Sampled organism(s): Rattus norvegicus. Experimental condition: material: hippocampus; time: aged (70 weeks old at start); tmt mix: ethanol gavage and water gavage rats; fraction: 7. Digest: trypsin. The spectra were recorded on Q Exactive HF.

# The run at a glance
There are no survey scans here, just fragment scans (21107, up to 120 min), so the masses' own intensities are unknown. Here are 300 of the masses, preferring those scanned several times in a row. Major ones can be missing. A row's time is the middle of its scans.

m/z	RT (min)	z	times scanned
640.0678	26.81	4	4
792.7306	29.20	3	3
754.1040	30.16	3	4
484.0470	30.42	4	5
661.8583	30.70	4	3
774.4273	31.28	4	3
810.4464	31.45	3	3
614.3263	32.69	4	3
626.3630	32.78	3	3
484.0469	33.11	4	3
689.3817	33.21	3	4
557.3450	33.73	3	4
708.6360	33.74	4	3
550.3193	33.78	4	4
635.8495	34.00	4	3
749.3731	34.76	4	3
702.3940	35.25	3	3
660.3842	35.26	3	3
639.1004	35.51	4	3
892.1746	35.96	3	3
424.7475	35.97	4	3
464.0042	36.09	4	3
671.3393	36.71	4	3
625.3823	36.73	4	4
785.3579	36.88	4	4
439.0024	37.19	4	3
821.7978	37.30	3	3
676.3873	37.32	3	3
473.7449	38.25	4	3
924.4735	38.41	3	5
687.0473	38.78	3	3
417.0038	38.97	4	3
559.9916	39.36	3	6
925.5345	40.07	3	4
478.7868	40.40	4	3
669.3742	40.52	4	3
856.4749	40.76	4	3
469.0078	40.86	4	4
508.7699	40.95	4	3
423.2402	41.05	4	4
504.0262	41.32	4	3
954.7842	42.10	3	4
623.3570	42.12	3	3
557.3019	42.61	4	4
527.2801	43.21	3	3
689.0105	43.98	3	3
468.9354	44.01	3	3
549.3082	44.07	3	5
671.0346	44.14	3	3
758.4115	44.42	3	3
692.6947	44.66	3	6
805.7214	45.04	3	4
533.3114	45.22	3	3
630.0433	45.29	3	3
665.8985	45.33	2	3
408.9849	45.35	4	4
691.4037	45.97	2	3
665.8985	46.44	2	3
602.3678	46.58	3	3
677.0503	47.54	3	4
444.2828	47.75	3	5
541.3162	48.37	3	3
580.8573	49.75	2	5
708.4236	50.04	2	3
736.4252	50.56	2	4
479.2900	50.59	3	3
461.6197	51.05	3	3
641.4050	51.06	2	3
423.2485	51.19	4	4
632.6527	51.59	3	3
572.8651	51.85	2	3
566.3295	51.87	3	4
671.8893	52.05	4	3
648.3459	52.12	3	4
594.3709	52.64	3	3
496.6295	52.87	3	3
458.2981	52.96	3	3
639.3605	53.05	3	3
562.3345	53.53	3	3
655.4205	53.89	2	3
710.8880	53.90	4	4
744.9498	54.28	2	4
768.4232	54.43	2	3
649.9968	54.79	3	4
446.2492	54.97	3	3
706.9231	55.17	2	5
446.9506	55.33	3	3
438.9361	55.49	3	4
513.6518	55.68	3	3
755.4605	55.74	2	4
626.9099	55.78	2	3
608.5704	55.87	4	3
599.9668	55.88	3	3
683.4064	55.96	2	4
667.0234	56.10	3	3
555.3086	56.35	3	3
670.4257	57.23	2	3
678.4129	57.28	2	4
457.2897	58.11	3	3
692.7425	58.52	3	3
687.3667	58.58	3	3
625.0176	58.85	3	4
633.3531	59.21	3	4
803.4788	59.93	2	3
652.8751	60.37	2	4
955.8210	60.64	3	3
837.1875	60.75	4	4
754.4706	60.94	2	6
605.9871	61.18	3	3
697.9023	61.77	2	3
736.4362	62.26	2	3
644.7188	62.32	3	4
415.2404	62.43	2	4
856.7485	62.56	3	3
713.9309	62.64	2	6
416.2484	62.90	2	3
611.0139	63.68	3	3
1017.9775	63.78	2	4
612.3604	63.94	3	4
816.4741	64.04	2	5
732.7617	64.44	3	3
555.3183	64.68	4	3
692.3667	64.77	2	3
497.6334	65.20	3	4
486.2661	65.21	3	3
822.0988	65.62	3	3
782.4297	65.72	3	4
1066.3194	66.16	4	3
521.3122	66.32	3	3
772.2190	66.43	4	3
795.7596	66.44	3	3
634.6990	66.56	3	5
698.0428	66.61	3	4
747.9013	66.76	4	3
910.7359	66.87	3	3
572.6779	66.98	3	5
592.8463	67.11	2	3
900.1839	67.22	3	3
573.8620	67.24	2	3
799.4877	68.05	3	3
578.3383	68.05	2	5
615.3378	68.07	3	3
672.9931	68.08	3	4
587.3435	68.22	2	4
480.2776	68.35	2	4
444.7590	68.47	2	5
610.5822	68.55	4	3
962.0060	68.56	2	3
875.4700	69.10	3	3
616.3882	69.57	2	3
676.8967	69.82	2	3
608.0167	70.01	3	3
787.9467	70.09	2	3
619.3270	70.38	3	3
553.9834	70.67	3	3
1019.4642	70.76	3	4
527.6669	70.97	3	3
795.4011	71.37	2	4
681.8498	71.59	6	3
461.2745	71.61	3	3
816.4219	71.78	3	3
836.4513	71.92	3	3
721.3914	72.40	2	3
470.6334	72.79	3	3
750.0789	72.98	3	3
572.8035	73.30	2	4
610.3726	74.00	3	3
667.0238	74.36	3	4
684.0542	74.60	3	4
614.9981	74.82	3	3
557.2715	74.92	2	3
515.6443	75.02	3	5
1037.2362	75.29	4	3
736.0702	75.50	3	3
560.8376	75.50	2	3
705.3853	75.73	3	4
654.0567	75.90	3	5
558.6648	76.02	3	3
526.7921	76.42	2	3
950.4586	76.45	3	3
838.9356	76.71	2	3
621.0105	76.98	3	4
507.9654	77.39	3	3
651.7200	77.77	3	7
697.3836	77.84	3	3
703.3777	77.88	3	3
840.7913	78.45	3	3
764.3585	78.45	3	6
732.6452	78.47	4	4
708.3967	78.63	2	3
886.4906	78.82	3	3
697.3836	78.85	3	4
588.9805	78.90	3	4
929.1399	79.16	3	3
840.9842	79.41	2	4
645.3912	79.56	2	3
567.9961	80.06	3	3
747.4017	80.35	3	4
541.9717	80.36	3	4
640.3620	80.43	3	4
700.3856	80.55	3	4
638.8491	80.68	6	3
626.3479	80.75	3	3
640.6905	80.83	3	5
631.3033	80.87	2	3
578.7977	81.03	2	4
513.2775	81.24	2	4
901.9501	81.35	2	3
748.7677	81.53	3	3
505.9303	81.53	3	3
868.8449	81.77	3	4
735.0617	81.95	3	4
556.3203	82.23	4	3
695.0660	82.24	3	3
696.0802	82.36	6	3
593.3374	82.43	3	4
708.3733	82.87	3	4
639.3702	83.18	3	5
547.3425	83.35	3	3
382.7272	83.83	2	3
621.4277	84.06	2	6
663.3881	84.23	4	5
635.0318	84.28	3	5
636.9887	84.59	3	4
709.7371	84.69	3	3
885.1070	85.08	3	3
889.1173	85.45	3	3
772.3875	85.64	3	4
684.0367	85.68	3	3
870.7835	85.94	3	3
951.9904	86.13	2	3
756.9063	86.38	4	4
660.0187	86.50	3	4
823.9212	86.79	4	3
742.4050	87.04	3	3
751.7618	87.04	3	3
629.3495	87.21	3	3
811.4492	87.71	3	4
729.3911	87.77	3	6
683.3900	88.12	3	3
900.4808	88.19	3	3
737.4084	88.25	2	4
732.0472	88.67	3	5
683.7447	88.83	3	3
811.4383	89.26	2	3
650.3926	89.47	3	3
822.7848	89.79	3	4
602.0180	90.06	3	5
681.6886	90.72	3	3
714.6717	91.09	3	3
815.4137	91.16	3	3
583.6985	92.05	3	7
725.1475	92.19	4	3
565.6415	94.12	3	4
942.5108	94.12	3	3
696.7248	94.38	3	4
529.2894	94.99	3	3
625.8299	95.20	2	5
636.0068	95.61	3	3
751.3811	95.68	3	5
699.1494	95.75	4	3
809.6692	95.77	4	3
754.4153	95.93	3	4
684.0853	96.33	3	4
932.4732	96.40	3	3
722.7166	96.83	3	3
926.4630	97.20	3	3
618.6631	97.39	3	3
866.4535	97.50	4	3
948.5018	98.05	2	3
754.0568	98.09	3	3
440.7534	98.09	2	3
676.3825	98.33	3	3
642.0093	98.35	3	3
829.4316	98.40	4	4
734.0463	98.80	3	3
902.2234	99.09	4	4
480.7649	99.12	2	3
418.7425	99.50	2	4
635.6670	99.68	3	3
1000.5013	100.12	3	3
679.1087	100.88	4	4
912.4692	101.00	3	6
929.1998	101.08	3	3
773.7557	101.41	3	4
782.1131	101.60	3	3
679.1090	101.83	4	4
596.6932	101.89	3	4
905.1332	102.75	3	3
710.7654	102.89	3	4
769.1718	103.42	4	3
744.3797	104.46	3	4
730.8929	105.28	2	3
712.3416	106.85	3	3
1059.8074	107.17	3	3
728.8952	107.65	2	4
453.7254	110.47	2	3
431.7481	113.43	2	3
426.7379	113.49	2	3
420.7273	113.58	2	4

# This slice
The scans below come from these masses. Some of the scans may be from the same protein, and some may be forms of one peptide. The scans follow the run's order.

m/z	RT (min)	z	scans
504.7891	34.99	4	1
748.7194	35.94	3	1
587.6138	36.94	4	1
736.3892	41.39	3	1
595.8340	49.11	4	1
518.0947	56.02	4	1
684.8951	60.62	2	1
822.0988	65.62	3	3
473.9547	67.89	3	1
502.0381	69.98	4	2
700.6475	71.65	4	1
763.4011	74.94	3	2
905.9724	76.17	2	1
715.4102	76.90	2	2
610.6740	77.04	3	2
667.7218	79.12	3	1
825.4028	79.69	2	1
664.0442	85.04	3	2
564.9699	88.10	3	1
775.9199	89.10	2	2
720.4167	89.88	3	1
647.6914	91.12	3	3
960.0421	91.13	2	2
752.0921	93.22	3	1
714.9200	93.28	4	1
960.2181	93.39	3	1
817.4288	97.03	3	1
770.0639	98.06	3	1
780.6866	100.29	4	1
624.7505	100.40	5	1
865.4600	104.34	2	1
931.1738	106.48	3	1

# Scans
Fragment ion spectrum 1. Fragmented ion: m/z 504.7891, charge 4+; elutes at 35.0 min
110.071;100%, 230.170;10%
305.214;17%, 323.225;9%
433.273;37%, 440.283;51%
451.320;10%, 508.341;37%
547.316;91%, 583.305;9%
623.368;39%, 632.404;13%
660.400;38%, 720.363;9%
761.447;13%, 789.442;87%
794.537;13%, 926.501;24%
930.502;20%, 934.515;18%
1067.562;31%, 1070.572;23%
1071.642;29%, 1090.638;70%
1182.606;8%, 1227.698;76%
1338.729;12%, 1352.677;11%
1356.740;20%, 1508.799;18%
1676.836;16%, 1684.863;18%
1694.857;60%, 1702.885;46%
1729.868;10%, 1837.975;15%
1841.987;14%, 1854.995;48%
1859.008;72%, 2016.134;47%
ID: (+304.21)-QGGLAERQGGLAGSVRR (confidence 60%)
Matched peaks: 1356.740: y13; 433.273: b1; 547.316: b3; 660.400: b4; 1338.729: y13-18; 632.404: a4; 2016.134: precursor; 305.214: intact tag

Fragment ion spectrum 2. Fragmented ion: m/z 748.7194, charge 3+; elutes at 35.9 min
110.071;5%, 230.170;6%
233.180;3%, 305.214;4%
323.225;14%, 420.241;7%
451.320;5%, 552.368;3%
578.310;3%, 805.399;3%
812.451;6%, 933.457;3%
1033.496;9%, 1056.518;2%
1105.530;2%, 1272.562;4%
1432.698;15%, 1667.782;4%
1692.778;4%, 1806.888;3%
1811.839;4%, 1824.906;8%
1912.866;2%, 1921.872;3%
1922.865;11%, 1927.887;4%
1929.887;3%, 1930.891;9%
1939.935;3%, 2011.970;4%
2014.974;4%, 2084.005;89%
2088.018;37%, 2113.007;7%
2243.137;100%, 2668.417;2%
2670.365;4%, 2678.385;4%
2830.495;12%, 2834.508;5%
ID: (+304.21)-DQQEQVREDMETK(+304.21) (confidence 90%)
Matched peaks: 451.320: y1; 552.368: y2; 812.451: y4; 1056.518: y6; 1824.906: y12; 420.241: b1; 805.399: b4; 933.457: b5; 1432.698: b9; 1692.778: b11; 1806.888: y12-18; 305.214: intact tag

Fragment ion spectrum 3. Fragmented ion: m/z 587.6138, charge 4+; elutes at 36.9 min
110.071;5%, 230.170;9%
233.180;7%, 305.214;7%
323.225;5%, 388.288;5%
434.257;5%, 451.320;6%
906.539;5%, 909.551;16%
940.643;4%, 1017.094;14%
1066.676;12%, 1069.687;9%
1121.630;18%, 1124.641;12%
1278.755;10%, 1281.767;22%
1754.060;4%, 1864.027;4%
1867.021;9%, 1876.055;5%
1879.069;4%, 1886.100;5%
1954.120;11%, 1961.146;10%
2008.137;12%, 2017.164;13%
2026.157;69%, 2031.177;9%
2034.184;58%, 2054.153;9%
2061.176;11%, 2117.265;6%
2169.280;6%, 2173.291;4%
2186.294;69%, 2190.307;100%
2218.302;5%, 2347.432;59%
ID: (+304.21)-ESLK(+304.21)PDEGK(+304.21)K(+304.21) (confidence 90%)
Matched peaks: 451.320: y1; 940.643: y3; 1069.687: y4; 1281.767: y6; 434.257: b1; 1066.676: b4; 1278.755: b6; 2347.432: precursor; 305.214: intact tag

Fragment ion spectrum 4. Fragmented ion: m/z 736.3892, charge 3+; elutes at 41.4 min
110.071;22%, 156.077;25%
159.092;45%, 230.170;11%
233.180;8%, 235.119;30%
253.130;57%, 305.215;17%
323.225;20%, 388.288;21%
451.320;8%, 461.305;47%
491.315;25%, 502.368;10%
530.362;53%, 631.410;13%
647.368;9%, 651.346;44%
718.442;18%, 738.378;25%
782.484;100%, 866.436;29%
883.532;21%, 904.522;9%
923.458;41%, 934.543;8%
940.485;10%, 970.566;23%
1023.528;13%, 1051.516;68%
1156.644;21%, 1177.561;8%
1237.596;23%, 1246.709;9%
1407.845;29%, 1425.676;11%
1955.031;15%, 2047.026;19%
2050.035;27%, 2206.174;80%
ID: (+304.21)-SVC(+57.02)SQGQWSTPK(+304.21)PH (confidence 99%)
Matched peaks: 156.077: y1; 253.130: y2; 782.484: y4; 883.532: y5; 970.566: y6; 1156.644: y7; 491.315: b2; 651.346: b3; 738.378: b4; 866.436: b5; 923.458: b6; 1051.516: b7; 1237.596: b8; 1425.676: b10; 1955.031: b12; 235.119: y2-18; 1023.528: a7; 502.368: int(PK(+304.21)-28); 530.362: int(PK(+304.21)); 631.410: int(TPK(+304.21)); 718.442: int(STPK(+304.21)); 110.071: imm. H; 159.092: imm. W; 305.215: intact tag

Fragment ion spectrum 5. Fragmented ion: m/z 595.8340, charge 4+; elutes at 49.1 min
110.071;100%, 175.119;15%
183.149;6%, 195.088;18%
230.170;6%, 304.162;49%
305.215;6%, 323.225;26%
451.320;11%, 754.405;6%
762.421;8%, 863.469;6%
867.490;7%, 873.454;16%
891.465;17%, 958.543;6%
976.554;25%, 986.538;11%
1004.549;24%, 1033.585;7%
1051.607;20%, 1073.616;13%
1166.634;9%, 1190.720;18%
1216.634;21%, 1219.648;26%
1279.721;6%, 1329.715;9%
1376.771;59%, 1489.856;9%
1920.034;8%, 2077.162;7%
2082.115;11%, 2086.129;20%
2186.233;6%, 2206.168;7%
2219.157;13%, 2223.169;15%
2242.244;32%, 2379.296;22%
ID: (+304.21)-HGGSFTLPLDTVK(+304.21)DER (confidence 90%)
Matched peaks: 175.119: y1; 304.162: y2; 1051.607: y6; 1166.634: y7; 1279.721: y8; 1376.771: y9; 1489.856: y10; 891.465: b6; 1004.549: b7; 1329.715: b10; 2077.162: b14; 873.454: b6-18; 986.538: b7-18; 863.469: a6; 976.554: a7; 110.071: imm. H; 305.215: intact tag

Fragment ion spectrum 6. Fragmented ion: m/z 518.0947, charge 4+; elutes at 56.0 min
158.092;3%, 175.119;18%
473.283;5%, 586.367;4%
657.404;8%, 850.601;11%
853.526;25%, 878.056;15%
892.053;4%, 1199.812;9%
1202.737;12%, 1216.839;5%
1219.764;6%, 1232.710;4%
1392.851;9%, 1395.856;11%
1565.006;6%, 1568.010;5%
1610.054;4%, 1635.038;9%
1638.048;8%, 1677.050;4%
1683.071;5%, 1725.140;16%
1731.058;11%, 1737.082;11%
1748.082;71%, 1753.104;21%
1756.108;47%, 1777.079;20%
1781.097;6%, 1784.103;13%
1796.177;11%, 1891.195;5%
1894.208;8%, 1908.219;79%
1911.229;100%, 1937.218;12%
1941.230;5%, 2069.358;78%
ID: (+304.21)-LK(+304.21)PLRPVALAGAVR (confidence 99%)
Matched peaks: 175.119: y1; 473.283: y5; 586.367: y6; 657.404: y7; 853.526: y9; 1219.764: y12; 850.601: b2; 1216.839: b5; 1725.140: b11; 1796.177: b12; 158.092: y1-17; 1202.737: y12-17; 1635.038: y13-17; 1199.812: b5-17; 2069.358: precursor

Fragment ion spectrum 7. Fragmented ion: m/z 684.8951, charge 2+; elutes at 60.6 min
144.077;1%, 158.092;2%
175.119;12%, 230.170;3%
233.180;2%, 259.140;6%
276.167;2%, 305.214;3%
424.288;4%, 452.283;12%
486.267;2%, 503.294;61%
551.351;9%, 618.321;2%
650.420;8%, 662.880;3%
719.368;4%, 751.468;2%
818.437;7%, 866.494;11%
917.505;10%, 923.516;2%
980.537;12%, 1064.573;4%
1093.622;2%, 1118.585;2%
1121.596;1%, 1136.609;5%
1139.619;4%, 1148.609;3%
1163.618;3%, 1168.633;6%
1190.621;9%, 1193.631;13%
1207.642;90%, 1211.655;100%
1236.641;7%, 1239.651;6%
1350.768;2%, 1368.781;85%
ID: (+304.21)-FVVTDGGITR (confidence 99%)
Matched peaks: 175.119: y1; 276.167: y2; 503.294: y5; 618.321: y6; 719.368: y7; 818.437: y8; 917.505: y9; 452.283: b1; 551.351: b2; 650.420: b3; 751.468: b4; 866.494: b5; 923.516: b6; 980.537: b7; 1093.622: b8; 158.092: y1-17; 259.140: y2-17; 486.267: y5-17; 424.288: a1; 1368.781: precursor; 305.214: intact tag

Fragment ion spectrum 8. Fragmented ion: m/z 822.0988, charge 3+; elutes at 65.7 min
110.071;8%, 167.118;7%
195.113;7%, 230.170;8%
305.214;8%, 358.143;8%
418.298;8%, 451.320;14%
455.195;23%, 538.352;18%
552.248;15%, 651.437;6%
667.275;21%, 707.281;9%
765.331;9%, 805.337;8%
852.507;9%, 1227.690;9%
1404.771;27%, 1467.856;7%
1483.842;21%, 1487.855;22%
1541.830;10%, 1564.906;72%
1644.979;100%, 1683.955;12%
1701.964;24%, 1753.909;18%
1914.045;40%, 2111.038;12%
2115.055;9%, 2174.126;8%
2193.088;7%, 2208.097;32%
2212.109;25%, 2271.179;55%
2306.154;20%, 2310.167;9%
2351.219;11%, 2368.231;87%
ID: unassigned

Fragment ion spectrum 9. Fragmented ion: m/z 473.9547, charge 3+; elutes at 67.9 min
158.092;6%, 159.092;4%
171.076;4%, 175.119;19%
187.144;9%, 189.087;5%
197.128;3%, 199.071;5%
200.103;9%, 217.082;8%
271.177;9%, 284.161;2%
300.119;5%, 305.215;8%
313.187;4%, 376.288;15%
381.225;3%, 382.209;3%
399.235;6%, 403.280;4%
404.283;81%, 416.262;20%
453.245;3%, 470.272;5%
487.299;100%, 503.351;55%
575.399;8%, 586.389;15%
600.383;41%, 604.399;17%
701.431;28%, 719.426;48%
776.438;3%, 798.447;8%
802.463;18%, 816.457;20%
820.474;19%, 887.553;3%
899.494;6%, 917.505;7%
ID: (+304.21)-VVTDTLAQIR (confidence 99%)
Matched peaks: 175.119: y1; 416.262: y3; 487.299: y4; 600.383: y5; 701.431: y6; 816.457: y7; 917.505: y8; 404.283: b1; 503.351: b2; 604.399: b3; 719.426: b4; 820.474: b5; 158.092: y1-17; 271.177: y2-17; 399.235: y3-17; 470.272: y4-17; 798.447: y7-18; 899.494: y8-18; 586.389: b3-18; 802.463: b5-18; 376.288: a1; 189.087: int(TD-28); 199.071: int(TD-18); 200.103: int(AQ); 217.082: int(TD); 313.187: int(LAQ); 305.215: intact tag

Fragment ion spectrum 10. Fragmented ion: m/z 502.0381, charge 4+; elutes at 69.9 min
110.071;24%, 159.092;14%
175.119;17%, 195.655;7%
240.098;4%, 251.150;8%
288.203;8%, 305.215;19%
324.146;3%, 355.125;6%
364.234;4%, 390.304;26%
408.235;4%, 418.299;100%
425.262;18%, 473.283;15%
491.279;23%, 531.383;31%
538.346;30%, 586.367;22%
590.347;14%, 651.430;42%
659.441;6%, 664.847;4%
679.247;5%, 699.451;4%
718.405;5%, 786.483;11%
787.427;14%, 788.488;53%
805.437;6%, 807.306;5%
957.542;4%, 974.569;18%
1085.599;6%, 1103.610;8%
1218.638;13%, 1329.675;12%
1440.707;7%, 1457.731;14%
ID: (+304.21)-IIQQDEWHLLHLR (confidence 99%)
Matched peaks: 175.119: y1; 288.203: y2; 425.262: y3; 538.346: y4; 651.430: y5; 788.488: y6; 974.569: y7; 1103.610: y8; 1218.638: y9; 418.299: b1; 531.383: b2; 659.441: b3; 408.235: y3-17; 957.542: y7-17; 1085.599: y8-18; 1329.675: y10-17; 664.847: y10-18^2; 1457.731: y11-17; 390.304: a1; 251.150: int(HL); 324.146: int(WH); 364.234: int(HLL); 110.071: imm. H; 159.092: imm. W; 305.215: intact tag

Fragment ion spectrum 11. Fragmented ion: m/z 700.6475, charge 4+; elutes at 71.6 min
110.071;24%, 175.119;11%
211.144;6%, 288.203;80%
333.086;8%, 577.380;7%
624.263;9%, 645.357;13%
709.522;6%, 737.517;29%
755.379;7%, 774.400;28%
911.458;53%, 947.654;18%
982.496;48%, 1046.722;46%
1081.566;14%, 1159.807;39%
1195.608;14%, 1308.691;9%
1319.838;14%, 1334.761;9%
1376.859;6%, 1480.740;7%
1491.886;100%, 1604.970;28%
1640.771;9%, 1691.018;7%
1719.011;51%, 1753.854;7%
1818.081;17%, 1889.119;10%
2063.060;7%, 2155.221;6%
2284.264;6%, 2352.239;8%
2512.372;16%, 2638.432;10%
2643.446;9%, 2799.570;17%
ID: (+304.21)-K(+304.21)PLVLC(+57.02)GDLNVAHEEIDLR (confidence 99%)
Matched peaks: 175.119: y1; 288.203: y2; 645.357: y5; 774.400: y6; 911.458: y7; 982.496: y8; 1081.566: y9; 1195.608: y10; 1308.691: y11; 1480.740: y13; 1640.771: y14; 1753.854: y15; 2063.060: y18; 737.517: b1; 947.654: b3; 1046.722: b4; 1159.807: b5; 1319.838: b6; 1376.859: b7; 1491.886: b8; 1604.970: b9; 1719.011: b10; 1818.081: b11; 1889.119: b12; 2155.221: b14; 2284.264: b15; 2512.372: b17; 709.522: a1; 1691.018: a10; 2799.570: precursor; 211.144: int(PL); 333.086: int(C(+57.02)GD); 110.071: imm. H

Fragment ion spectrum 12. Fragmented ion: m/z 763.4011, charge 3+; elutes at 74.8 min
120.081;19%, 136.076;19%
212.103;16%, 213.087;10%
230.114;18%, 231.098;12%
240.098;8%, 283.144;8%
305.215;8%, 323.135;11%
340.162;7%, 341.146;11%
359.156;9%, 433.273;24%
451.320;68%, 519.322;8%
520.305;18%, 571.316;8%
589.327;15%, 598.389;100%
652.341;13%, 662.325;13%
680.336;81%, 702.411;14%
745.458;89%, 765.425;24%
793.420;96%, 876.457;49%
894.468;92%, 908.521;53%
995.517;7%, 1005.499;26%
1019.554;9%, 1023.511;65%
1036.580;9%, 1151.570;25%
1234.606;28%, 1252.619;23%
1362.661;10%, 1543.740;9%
ID: (+304.21)-QSC(+57.02)ITEQTQYFFK(+304.21) (confidence 99%)
Matched peaks: 451.320: y1; 598.389: y2; 745.458: y3; 908.521: y4; 1036.580: y5; 433.273: b1; 520.305: b2; 680.336: b3; 793.420: b4; 894.468: b5; 1023.511: b6; 1151.570: b7; 1252.619: b8; 1543.740: b10; 1019.554: y5-17; 662.325: b3-18; 876.457: b5-18; 1005.499: b6-18; 1234.606: b8-18; 1362.661: b9-18; 652.341: a3; 765.425: a4; 995.517: a6; 212.103: int(QT-18); 213.087: int(TE-18); 230.114: int(QT); 231.098: int(TE); 341.146: int(TEQ-18); 359.156: int(TEQ); 120.081: imm. F; 136.076: imm. Y; 305.215: intact tag

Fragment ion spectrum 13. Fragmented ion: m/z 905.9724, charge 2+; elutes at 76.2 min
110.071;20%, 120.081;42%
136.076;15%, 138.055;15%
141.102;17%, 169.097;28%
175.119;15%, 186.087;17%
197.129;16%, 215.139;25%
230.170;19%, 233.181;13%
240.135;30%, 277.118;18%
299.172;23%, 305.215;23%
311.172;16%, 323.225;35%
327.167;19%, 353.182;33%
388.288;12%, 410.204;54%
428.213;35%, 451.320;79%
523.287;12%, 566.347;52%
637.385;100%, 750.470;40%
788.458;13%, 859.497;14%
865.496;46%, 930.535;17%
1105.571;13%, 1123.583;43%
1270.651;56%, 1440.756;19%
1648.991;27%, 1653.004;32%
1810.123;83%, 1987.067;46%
ID: EIQGLFEEDIADK(+304.21) (confidence 99%)
Matched peaks: 451.320: y1; 566.347: y2; 637.385: y3; 750.470: y4; 865.496: y5; 1123.583: y7; 1270.651: y8; 1440.756: y10; 428.213: b4; 1105.571: y7-18; 353.182: b3-18; 410.204: b4-18; 523.287: b5-18; 215.139: a2; 186.087: int(QG); 277.118: int(FE); 299.172: int(IQG); 120.081: imm. F; 305.215: intact tag

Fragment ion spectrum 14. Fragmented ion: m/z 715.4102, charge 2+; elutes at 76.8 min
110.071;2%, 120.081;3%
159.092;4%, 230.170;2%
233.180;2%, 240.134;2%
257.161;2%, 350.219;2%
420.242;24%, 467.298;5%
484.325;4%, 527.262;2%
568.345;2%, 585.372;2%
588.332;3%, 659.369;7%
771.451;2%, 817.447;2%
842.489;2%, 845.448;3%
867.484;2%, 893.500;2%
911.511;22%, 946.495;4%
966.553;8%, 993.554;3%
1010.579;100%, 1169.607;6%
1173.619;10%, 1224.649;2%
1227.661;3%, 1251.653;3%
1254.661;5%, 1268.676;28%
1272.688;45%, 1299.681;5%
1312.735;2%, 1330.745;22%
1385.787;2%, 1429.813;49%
ID: (+304.21)-DPAAWTPLRV (confidence 99%)
Matched peaks: 484.325: y4; 585.372: y5; 771.451: y6; 842.489: y7; 1010.579: y9; 420.242: b1; 588.332: b3; 659.369: b4; 845.448: b5; 946.495: b6; 1312.735: b9; 257.161: y2-17; 467.298: y4-17; 568.345: y5-17; 993.554: y9-17; 1429.813: precursor; 240.134: int(PAA); 527.262: int(PAAWT); 159.092: imm. W

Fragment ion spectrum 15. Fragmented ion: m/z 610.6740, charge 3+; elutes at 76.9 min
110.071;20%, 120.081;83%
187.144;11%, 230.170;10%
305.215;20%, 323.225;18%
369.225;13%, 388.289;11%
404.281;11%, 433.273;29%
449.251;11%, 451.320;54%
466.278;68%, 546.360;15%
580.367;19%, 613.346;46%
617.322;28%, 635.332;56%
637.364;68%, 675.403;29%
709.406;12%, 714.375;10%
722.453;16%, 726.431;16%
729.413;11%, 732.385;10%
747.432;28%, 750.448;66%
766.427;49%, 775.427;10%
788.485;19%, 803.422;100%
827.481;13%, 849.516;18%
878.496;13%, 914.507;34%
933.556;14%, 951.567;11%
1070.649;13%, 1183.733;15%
ID: (+304.21)-EGGSPALSTLFPPPR (confidence 99%)
Matched peaks: 369.225: y3; 466.278: y4; 613.346: y5; 726.431: y6; 827.481: y7; 914.507: y8; 635.332: b4; 732.385: b5; 803.422: b6; 449.251: y4-17; 709.406: y6-17; 617.322: b4-18; 714.375: b5-18; 775.427: a6; 120.081: imm. F; 305.215: intact tag
Probably co-isolated: (+304.21)-QFGIVTIGEEK(+304.21) [z=3] - 451.320: y1; 580.367: y2; 637.364: b3; 750.448: b4; 766.427: y4; 849.516: b5

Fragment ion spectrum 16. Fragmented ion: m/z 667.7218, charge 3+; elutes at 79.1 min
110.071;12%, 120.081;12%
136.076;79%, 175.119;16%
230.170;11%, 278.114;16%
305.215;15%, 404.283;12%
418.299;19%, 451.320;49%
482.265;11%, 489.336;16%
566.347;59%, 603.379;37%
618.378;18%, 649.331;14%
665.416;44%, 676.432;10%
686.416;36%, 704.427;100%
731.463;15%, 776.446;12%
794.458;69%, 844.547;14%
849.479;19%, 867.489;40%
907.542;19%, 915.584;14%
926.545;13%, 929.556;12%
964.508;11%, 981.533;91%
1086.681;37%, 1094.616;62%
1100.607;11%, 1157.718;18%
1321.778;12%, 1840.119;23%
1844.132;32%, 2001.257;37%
ID: (+304.21)-IANTYNLIEVDK(+304.21) (confidence 99%)
Matched peaks: 451.320: y1; 566.347: y2; 665.416: y3; 794.458: y4; 907.542: y5; 418.299: b1; 489.336: b2; 603.379: b3; 704.427: b4; 867.489: b5; 981.533: b6; 1094.616: b7; 776.446: y4-18; 686.416: b4-18; 849.479: b5-18; 964.508: b6-17; 676.432: a4; 278.114: int(YN); 136.076: imm. Y; 305.215: intact tag

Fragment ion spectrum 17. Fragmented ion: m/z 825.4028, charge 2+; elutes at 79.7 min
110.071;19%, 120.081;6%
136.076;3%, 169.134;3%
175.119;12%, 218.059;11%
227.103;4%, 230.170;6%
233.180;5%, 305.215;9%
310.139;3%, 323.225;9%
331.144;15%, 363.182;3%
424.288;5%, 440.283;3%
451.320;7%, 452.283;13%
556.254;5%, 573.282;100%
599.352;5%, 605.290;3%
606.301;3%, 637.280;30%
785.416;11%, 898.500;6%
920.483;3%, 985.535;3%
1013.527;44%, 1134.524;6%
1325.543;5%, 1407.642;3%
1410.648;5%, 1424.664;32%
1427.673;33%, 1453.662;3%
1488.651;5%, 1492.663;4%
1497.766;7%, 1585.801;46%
ID: (+304.21)-FFGEIDPSMM(+15.99)R (confidence 50%) or (+304.21)-FFGEIDPSM(+15.99)MR (confidence 50%)
Same sequence; the site is what is uncertain.
Matched peaks, taking the likeliest candidate: 175.119: y1; 637.280: y5; 452.283: b1; 599.352: b2; 785.416: b4; 898.500: b5; 1013.527: b6; 573.282: y5-64; 310.139: y5-18^2; 1134.524: y10-64; 424.288: a1; 985.535: a6; 120.081: imm. F; 305.215: intact tag

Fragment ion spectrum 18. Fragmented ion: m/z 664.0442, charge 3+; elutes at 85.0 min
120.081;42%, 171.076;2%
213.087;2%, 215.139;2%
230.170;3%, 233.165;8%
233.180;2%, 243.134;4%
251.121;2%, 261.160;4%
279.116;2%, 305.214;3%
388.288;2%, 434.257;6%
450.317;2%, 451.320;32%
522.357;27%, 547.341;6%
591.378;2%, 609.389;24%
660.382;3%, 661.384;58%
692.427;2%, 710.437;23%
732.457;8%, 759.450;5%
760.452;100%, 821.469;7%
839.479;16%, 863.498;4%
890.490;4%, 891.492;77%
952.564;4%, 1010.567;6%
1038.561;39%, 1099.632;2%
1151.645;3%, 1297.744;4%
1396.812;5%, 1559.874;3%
ID: (+304.21)-ELNVMFIETSAK(+304.21) (confidence 99%)
Matched peaks: 451.320: y1; 522.357: y2; 609.389: y3; 710.437: y4; 839.479: y5; 952.564: y6; 1099.632: y7; 434.257: b1; 547.341: b2; 661.384: b3; 760.452: b4; 891.492: b5; 1038.561: b6; 1151.645: b7; 591.378: y3-18; 692.427: y4-18; 821.469: y5-18; 732.457: a4; 863.498: a5; 1010.567: a6; 215.139: int(IE-28); 233.165: int(FI-28); 243.134: int(IE); 251.121: int(MF-28); 261.160: int(FI); 279.116: int(MF); 120.081: imm. F; 305.214: intact tag

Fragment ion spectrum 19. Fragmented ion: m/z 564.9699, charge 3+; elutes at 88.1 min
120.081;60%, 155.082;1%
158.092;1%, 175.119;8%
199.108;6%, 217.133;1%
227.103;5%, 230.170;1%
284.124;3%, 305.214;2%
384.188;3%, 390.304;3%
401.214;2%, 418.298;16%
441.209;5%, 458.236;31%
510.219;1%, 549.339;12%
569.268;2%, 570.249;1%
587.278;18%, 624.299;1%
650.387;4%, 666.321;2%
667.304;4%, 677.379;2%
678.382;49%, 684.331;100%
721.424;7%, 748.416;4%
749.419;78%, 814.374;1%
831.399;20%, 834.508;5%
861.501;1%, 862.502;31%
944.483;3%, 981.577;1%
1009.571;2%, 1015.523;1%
ID: (+304.21)-LMEALFPEGPER (confidence 99%)
Matched peaks: 175.119: y1; 401.214: y3; 458.236: y4; 587.278: y5; 684.331: y6; 831.399: y7; 944.483: y8; 1015.523: y9; 418.298: b1; 549.339: b2; 678.382: b3; 749.419: b4; 862.502: b5; 1009.571: b6; 158.092: y1-17; 384.188: y3-17; 441.209: y4-17; 569.268: y5-18; 570.249: y5-17; 666.321: y6-18; 667.304: y6-17; 814.374: y7-17; 390.304: a1; 650.387: a3; 721.424: a4; 834.508: a5; 981.577: a6; 155.082: int(GP); 199.108: int(PE-28); 227.103: int(PE); 284.124: int(PEG); 510.219: int(PEGPE); 120.081: imm. F; 305.214: intact tag

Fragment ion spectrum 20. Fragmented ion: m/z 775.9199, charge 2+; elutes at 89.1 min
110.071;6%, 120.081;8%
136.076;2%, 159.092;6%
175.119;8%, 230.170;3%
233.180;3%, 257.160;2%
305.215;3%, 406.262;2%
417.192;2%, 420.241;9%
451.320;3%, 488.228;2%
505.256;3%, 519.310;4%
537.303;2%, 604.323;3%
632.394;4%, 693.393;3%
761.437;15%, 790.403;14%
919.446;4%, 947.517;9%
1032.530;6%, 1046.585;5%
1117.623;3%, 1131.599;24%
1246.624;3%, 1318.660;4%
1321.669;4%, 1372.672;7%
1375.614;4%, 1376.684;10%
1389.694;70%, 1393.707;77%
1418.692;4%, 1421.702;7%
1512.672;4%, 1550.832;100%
ID: (+304.21)-DVLEWVAC(+57.02)VR (confidence 99%)
Matched peaks: 175.119: y1; 505.256: y4; 604.323: y5; 790.403: y6; 919.446: y7; 1032.530: y8; 1131.599: y9; 420.241: b1; 519.310: b2; 632.394: b3; 761.437: b4; 947.517: b5; 1046.585: b6; 1117.623: b7; 257.160: y2-17; 417.192: y3-17; 488.228: y4-17; 1550.832: precursor; 159.092: imm. W; 305.215: intact tag

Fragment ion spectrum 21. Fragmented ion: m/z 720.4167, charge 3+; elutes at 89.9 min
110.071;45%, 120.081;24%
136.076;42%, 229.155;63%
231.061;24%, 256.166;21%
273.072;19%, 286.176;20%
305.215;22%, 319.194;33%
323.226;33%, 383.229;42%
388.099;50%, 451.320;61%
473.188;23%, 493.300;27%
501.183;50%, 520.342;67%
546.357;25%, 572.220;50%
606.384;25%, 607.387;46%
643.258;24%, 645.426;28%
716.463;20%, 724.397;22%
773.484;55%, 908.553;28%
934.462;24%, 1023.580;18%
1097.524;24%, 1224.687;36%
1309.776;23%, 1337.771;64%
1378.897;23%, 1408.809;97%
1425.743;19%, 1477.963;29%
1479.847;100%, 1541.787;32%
ID: (+304.21)-K(+304.21)DEWGLAAPISPGPL (confidence 99%)
Matched peaks: 229.155: y2; 286.176: y3; 383.229: y4; 1224.687: b5; 1337.771: b6; 1408.809: b7; 1479.847: b8; 1309.776: a6; 256.166: int(LAA); 305.215: intact tag

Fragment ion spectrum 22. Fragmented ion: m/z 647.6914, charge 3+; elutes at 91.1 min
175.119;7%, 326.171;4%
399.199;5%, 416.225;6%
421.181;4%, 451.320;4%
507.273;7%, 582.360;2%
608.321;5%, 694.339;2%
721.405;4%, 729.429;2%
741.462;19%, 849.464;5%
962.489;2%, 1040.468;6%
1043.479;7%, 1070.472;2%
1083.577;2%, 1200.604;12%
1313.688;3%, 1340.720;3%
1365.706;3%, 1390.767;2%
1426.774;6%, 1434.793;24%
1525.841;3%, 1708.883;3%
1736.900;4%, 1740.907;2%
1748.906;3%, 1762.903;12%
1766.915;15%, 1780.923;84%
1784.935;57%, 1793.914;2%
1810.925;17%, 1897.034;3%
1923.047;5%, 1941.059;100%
ID: (+304.21)-SDTLQITDLLVPGSR and a sodium ion in place of a proton (+21.982 Da), position not fixed by the fragments (confidence 90%)
Matched peaks: 175.119: y1; 416.225: y4; 741.462: y7; 1434.793: y13; 507.273: b2; 608.321: b3; 721.405: b4; 849.464: b5; 1200.604: b8; 1313.688: b9; 1426.774: b10; 1525.841: b11; 399.199: y4-17; 962.489: y9-17; 1941.059: precursor

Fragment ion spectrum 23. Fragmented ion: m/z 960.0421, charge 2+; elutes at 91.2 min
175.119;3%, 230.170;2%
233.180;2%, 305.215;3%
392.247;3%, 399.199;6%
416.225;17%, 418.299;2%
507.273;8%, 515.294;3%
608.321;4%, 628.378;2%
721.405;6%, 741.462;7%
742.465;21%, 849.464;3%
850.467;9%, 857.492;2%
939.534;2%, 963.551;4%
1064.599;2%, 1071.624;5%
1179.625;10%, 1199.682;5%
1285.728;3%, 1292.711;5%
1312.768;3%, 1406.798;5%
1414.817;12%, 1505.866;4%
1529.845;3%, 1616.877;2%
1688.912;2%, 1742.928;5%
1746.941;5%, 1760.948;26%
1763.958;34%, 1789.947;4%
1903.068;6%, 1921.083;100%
Against scan 22, the neutral mass is about 21.98 Da lighter. The peaks in common include that scan's b2, b3, b4, b5, y1, y4 and y7.
ID: (+304.21)-SDTLQITDLLVPGSR (confidence 99%)
Matched peaks: 175.119: y1; 416.225: y4; 515.294: y5; 628.378: y6; 741.462: y7; 392.247: b1; 507.273: b2; 608.321: b3; 721.405: b4; 849.464: b5; 399.199: y4-17; 939.534: y9-18; 305.215: intact tag

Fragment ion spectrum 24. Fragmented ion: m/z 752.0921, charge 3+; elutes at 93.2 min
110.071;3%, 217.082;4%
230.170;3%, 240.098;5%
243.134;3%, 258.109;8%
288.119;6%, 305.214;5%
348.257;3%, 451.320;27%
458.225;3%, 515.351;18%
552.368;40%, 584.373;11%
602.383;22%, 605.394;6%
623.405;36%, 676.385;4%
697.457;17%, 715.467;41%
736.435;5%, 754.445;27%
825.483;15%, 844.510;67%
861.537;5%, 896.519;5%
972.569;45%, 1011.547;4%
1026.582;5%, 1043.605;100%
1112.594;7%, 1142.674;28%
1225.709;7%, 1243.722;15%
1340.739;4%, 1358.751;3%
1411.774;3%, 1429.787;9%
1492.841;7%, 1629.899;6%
ID: (+304.21)-PISLEQAVTDAAMATK(+304.21) (confidence 99%)
Matched peaks: 451.320: y1; 552.368: y2; 623.405: y3; 754.445: y4; 825.483: y5; 896.519: y6; 1011.547: y7; 1112.594: y8; 515.351: b2; 602.383: b3; 715.467: b4; 844.510: b5; 972.569: b6; 1043.605: b7; 1142.674: b8; 1243.722: b9; 1358.751: b10; 1429.787: b11; 605.394: y3-18; 736.435: y4-18; 584.373: b3-18; 697.457: b4-18; 1026.582: b7-17; 1225.709: b9-18; 1340.739: b10-18; 1411.774: b11-18; 217.082: int(TD); 240.098: int(EQ-18); 243.134: int(LE); 258.109: int(EQ); 288.119: int(TDA); 458.225: int(SLEQ); 305.214: intact tag

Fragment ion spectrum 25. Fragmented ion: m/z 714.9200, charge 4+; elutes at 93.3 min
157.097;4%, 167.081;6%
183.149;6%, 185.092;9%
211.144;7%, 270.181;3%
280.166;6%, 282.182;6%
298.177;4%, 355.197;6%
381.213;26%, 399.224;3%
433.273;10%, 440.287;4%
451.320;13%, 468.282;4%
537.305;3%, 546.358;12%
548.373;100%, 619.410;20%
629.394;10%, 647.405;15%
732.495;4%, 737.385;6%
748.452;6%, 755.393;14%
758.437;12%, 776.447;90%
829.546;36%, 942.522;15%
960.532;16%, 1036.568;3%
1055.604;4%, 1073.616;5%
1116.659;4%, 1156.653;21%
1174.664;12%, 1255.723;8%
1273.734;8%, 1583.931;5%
ID: (+304.21)-QITEPSITVPSIGLSAEPLAPK(+304.21) (confidence 99%)
Matched peaks: 451.320: y1; 548.373: y2; 619.410: y3; 732.495: y4; 829.546: y5; 1116.659: y8; 1583.931: y13; 433.273: b1; 546.358: b2; 647.405: b3; 776.447: b4; 960.532: b6; 1073.616: b7; 1174.664: b8; 1273.734: b9; 629.394: b3-18; 758.437: b4-18; 942.522: b6-18; 1055.604: b7-18; 1156.653: b8-18; 1255.723: b9-18; 748.452: a4; 157.097: int(PS-28); 167.081: int(PS-18); 183.149: int(PL-28); 185.092: int(PS); 211.144: int(PL); 280.166: int(PSI-18); 282.182: int(PLA); 298.177: int(PSI); 355.197: int(PSIG); 399.224: int(PSIT); 468.282: int(PSIGL)

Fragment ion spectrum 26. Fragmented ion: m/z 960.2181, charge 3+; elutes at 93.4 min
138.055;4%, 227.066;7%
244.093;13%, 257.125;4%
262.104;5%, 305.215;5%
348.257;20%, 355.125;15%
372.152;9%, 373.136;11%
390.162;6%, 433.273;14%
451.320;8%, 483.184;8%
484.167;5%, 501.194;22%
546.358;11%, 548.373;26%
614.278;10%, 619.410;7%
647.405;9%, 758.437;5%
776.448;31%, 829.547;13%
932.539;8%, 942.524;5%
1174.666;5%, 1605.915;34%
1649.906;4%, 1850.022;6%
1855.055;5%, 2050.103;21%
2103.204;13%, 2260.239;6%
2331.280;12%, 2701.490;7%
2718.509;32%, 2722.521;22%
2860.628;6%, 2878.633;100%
ID: no reliable match

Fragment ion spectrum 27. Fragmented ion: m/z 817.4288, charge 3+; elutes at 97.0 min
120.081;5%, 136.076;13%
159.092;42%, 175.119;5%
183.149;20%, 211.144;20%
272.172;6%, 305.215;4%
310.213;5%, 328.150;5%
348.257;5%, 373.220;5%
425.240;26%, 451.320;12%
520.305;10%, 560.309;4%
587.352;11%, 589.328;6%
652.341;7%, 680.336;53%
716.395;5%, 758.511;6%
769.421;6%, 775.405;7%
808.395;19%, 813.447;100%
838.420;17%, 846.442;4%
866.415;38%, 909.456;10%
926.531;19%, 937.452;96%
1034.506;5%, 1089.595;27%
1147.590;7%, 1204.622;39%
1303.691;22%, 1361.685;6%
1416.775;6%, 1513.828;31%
ID: (+304.21)-TGGC(+57.02)WAPLVDYLPETITPR (confidence 99%)
Matched peaks: 175.119: y1; 272.172: y2; 373.220: y3; 587.352: y5; 716.395: y6; 813.447: y7; 926.531: y8; 1089.595: y9; 1204.622: y10; 1303.691: y11; 1416.775: y12; 1513.828: y13; 520.305: b3; 680.336: b4; 866.415: b5; 937.452: b6; 1034.506: b7; 1147.590: b8; 1361.685: b10; 652.341: a4; 838.420: a5; 909.456: a6; 183.149: int(PL-28); 211.144: int(PL); 310.213: int(PLV); 328.150: int(PET); 425.240: int(PLVD); 136.076: imm. Y; 159.092: imm. W; 305.215: intact tag

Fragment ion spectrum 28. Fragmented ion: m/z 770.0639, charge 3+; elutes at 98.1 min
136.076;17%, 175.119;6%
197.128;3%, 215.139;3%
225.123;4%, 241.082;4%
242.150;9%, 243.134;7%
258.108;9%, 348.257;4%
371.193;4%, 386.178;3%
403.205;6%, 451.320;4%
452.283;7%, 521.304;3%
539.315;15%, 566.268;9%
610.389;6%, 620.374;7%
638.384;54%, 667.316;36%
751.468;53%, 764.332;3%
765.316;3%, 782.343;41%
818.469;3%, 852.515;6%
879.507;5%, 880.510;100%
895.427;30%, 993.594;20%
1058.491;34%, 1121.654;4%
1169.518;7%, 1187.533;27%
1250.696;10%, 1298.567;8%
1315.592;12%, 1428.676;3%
ID: (+304.21)-FSVLELQEYLDTYNNR (confidence 99%)
Matched peaks: 175.119: y1; 403.205: y3; 566.268: y4; 667.316: y5; 782.343: y6; 895.427: y7; 1058.491: y8; 1187.533: y9; 1315.592: y10; 1428.676: y11; 452.283: b1; 539.315: b2; 638.384: b3; 751.468: b4; 880.510: b5; 993.594: b6; 1121.654: b7; 1250.696: b8; 386.178: y3-17; 764.332: y6-18; 765.316: y6-17; 1169.518: y9-18; 1298.567: y10-17; 521.304: b2-18; 620.374: b3-18; 610.389: a3; 852.515: a5; 215.139: int(LE-28); 225.123: int(LE-18); 242.150: int(LQ); 243.134: int(LE); 258.108: int(QE); 371.193: int(ELQ); 136.076: imm. Y

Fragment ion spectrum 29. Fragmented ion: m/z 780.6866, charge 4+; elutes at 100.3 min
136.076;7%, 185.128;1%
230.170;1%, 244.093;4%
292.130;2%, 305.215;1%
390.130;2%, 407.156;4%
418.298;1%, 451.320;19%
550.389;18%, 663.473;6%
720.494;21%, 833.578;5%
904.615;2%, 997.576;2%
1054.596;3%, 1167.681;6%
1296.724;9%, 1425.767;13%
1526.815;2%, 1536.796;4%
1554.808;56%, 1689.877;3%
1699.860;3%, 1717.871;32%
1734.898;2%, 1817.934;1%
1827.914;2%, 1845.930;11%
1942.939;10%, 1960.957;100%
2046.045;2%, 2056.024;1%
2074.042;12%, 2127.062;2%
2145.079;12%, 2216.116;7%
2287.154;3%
ID: (+304.21)-ILQNSHGIEEEYQDLAAALGLVK(+304.21) (confidence 99%)
Matched peaks: 451.320: y1; 550.389: y2; 663.473: y3; 720.494: y4; 833.578: y5; 904.615: y6; 418.298: b1; 997.576: b6; 1054.596: b7; 1167.681: b8; 1296.724: b9; 1425.767: b10; 1554.808: b11; 1717.871: b12; 1845.930: b13; 1960.957: b14; 2074.042: b15; 2145.079: b16; 2216.116: b17; 2287.154: b18; 1536.796: b11-18; 1699.860: b12-18; 1827.914: b13-18; 1942.939: b14-18; 2056.024: b15-18; 2127.062: b16-18; 1526.815: a11; 1689.877: a12; 1817.934: a13; 2046.045: a15; 185.128: int(LA); 244.093: int(QD); 292.130: int(YQ); 407.156: int(YQD); 136.076: imm. Y; 305.215: intact tag

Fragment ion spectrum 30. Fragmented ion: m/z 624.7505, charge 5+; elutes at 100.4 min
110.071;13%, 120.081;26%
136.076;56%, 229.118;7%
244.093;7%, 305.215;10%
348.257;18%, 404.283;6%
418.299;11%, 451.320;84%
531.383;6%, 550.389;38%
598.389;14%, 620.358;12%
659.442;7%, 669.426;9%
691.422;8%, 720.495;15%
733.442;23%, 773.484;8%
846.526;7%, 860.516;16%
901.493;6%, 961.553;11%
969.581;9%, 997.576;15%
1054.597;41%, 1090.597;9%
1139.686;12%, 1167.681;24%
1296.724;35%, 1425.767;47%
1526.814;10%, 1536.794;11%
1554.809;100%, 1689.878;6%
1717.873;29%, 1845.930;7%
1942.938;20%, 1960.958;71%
The same neutral mass as scan 29, in a different charge state and at about the same time. The peaks in common include scan 29's b10, b11, b12, b13, b14, y1, y2 and y4.
ID: (+304.21)-ILQNSHGIEEEYQDLAAALGLVK(+304.21) (confidence 99%)
Matched peaks: 451.320: y1; 550.389: y2; 720.495: y4; 418.299: b1; 531.383: b2; 659.442: b3; 773.484: b4; 860.516: b5; 997.576: b6; 1054.597: b7; 1167.681: b8; 1296.724: b9; 1425.767: b10; 1554.809: b11; 1717.873: b12; 1845.930: b13; 1960.958: b14; 1536.794: b11-18; 1942.938: b14-18; 969.581: a6; 1139.686: a8; 1526.814: a11; 1689.878: a12; 229.118: int(DL); 244.093: int(QD); 110.071: imm. H; 136.076: imm. Y; 305.215: intact tag

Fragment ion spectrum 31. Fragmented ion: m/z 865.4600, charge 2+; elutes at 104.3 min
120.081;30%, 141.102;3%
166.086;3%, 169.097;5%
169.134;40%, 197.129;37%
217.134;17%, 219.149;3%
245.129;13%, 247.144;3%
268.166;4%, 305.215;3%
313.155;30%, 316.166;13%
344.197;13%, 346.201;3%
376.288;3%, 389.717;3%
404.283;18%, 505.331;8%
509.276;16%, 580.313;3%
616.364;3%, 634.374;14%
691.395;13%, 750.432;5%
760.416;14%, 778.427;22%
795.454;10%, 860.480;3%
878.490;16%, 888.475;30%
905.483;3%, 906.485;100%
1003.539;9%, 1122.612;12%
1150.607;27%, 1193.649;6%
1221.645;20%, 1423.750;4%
ID: (+304.21)-VTEGSQPFAPVFF (confidence 99%)
Matched peaks: 166.086: y1; 313.155: y2; 509.276: y4; 580.313: y5; 404.283: b1; 505.331: b2; 634.374: b3; 691.395: b4; 778.427: b5; 906.485: b6; 1003.539: b7; 1150.607: b8; 1221.645: b9; 616.364: b3-18; 760.416: b5-18; 888.475: b6-18; 376.288: a1; 750.432: a5; 878.490: a6; 1122.612: a8; 1193.649: a9; 141.102: int(AP-28); 169.097: int(AP); 169.134: int(PV-28); 197.129: int(PV); 217.134: int(PF-28); 219.149: int(VF-28); 245.129: int(PF); 247.144: int(VF); 268.166: int(APV); 316.166: int(PFA); 344.197: int(PVF); 120.081: imm. F; 305.215: intact tag

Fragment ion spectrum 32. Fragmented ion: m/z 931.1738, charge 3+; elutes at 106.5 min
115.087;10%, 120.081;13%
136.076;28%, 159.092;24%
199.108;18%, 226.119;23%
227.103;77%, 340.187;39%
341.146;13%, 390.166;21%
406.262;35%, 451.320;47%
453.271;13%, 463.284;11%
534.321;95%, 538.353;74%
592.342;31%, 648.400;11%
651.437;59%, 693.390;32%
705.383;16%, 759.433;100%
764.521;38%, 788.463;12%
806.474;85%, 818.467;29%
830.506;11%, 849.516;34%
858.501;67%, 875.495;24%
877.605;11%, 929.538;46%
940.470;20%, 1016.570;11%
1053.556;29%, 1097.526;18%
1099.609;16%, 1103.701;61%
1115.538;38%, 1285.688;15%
ID: (+304.21)-TWTLC(+47.98)GTPEYLAPEIILSK(+304.21) (confidence 85%)
Matched peaks: 451.320: y1; 538.353: y2; 651.437: y3; 764.521: y4; 877.605: y5; 1103.701: y7; 406.262: b1; 592.342: b2; 693.390: b3; 806.474: b4; 1115.538: b7; 788.463: b4-18; 1097.526: b7-18; 199.108: int(TP); 227.103: int(PE); 340.187: int(PEI); 390.166: int(PEY); 453.271: int(PEII); 136.076: imm. Y; 159.092: imm. W

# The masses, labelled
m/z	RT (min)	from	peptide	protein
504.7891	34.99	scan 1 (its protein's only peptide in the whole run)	(+304.21)-QGGLAERQGGLAGSVRR (uncertain)	Cavin3, if the peptide is right (rests on one peptide)
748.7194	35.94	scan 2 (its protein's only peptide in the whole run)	(+304.21)-DQQEQVREDMETK(+304.21)	Ryr3 (rests on one peptide)
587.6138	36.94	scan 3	(+304.21)-ESLK(+304.21)PDEGK(+304.21)K(+304.21)	Map2
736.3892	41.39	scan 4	(+304.21)-SVC(+57.02)SQGQWSTPK(+304.21)PH	Gabbr1
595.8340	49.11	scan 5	(+304.21)-HGGSFTLPLDTVK(+304.21)DER	Map2
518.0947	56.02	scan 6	(+304.21)-LK(+304.21)PLRPVALAGAVR	Hapln4
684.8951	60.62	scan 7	(+304.21)-FVVTDGGITR	Cacna2d1
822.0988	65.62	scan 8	no label	-
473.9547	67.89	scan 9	(+304.21)-VVTDTLAQIR	Srcin1
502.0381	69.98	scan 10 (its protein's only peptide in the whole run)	(+304.21)-IIQQDEWHLLHLR	Tmem178a (rests on one peptide)
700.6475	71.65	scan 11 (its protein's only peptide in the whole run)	(+304.21)-K(+304.21)PLVLC(+57.02)GDLNVAHEEIDLR	Apex1 (rests on one peptide)
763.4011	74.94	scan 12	(+304.21)-QSC(+57.02)ITEQTQYFFK(+304.21)	Cacna2d1
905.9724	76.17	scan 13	EIQGLFEEDIADK(+304.21)	Map2
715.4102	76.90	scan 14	(+304.21)-DPAAWTPLRV	Hapln4
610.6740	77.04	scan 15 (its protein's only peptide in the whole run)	(+304.21)-EGGSPALSTLFPPPR	Slc12a9 (rests on one peptide)
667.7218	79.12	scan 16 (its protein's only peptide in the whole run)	(+304.21)-IANTYNLIEVDK(+304.21)	Klhl9 (rests on one peptide)
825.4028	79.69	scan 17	(+304.21)-FFGEIDPSMM(+15.99)R (site uncertain)	a variant or close relative of Cacna2d1
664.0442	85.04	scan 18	(+304.21)-ELNVMFIETSAK(+304.21)	Rab6a
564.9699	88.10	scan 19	(+304.21)-LMEALFPEGPER	Arhgef2
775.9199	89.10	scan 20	(+304.21)-DVLEWVAC(+57.02)VR	Prep
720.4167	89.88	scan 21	(+304.21)-K(+304.21)DEWGLAAPISPGPL	Map2
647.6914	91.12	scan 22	(+304.21)-SDTLQITDLLVPGSR, carrying a sodium ion in place of a proton (+21.982 Da) at an undetermined site	Map2
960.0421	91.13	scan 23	(+304.21)-SDTLQITDLLVPGSR	Map2
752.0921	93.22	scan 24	(+304.21)-PISLEQAVTDAAMATK(+304.21)	Map2
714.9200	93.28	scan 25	(+304.21)-QITEPSITVPSIGLSAEPLAPK(+304.21)	Map2
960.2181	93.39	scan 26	no label	-
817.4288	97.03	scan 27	(+304.21)-TGGC(+57.02)WAPLVDYLPETITPR	Fry
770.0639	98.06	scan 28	(+304.21)-FSVLELQEYLDTYNNR	Fry
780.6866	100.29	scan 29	(+304.21)-ILQNSHGIEEEYQDLAAALGLVK(+304.21)	Arhgef2
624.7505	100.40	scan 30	(+304.21)-ILQNSHGIEEEYQDLAAALGLVK(+304.21)	Arhgef2
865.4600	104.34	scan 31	(+304.21)-VTEGSQPFAPVFF	Map2
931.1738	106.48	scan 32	(+304.21)-TWTLC(+47.98)GTPEYLAPEIILSK(+304.21)	Prkacb (or a close relative)

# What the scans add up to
- Scans 3, 5, 13, 21, 22, 23, 24, 25 and 31: 8 peptides of Microtubule-associated protein 2 (Map2, P15146). These scans cover residues 239-260, 275-289, 318-346, 500-515, 532-544, 1150-1159 and 1259-1273 of its 1861 residues.
- Scans 6 and 14: 2 peptides of Hyaluronan and proteoglycan link protein 4 (Hapln4, A0ABK0LGA2). These scans cover residues 385-398 and 500-509 of its 509 residues.
- Scans 7, 12 and 17: 3 peptides of Voltage-dependent calcium channel subunit alpha-2/delta-1 (Cacna2d1, P54290) or of its close relatives.
- Scans 19, 29 and 30: 2 peptides of Rho guanine nucleotide exchange factor 2 (Arhgef2, Q5FVC2). These scans cover residues 402-424 and 761-772 of its 985 residues.
- Scans 27 and 28: 2 peptides of FRY microtubule binding protein (Fry, A0A096MKB4). These scans cover residues 1660-1678 and 2817-2832 of its 3056 residues.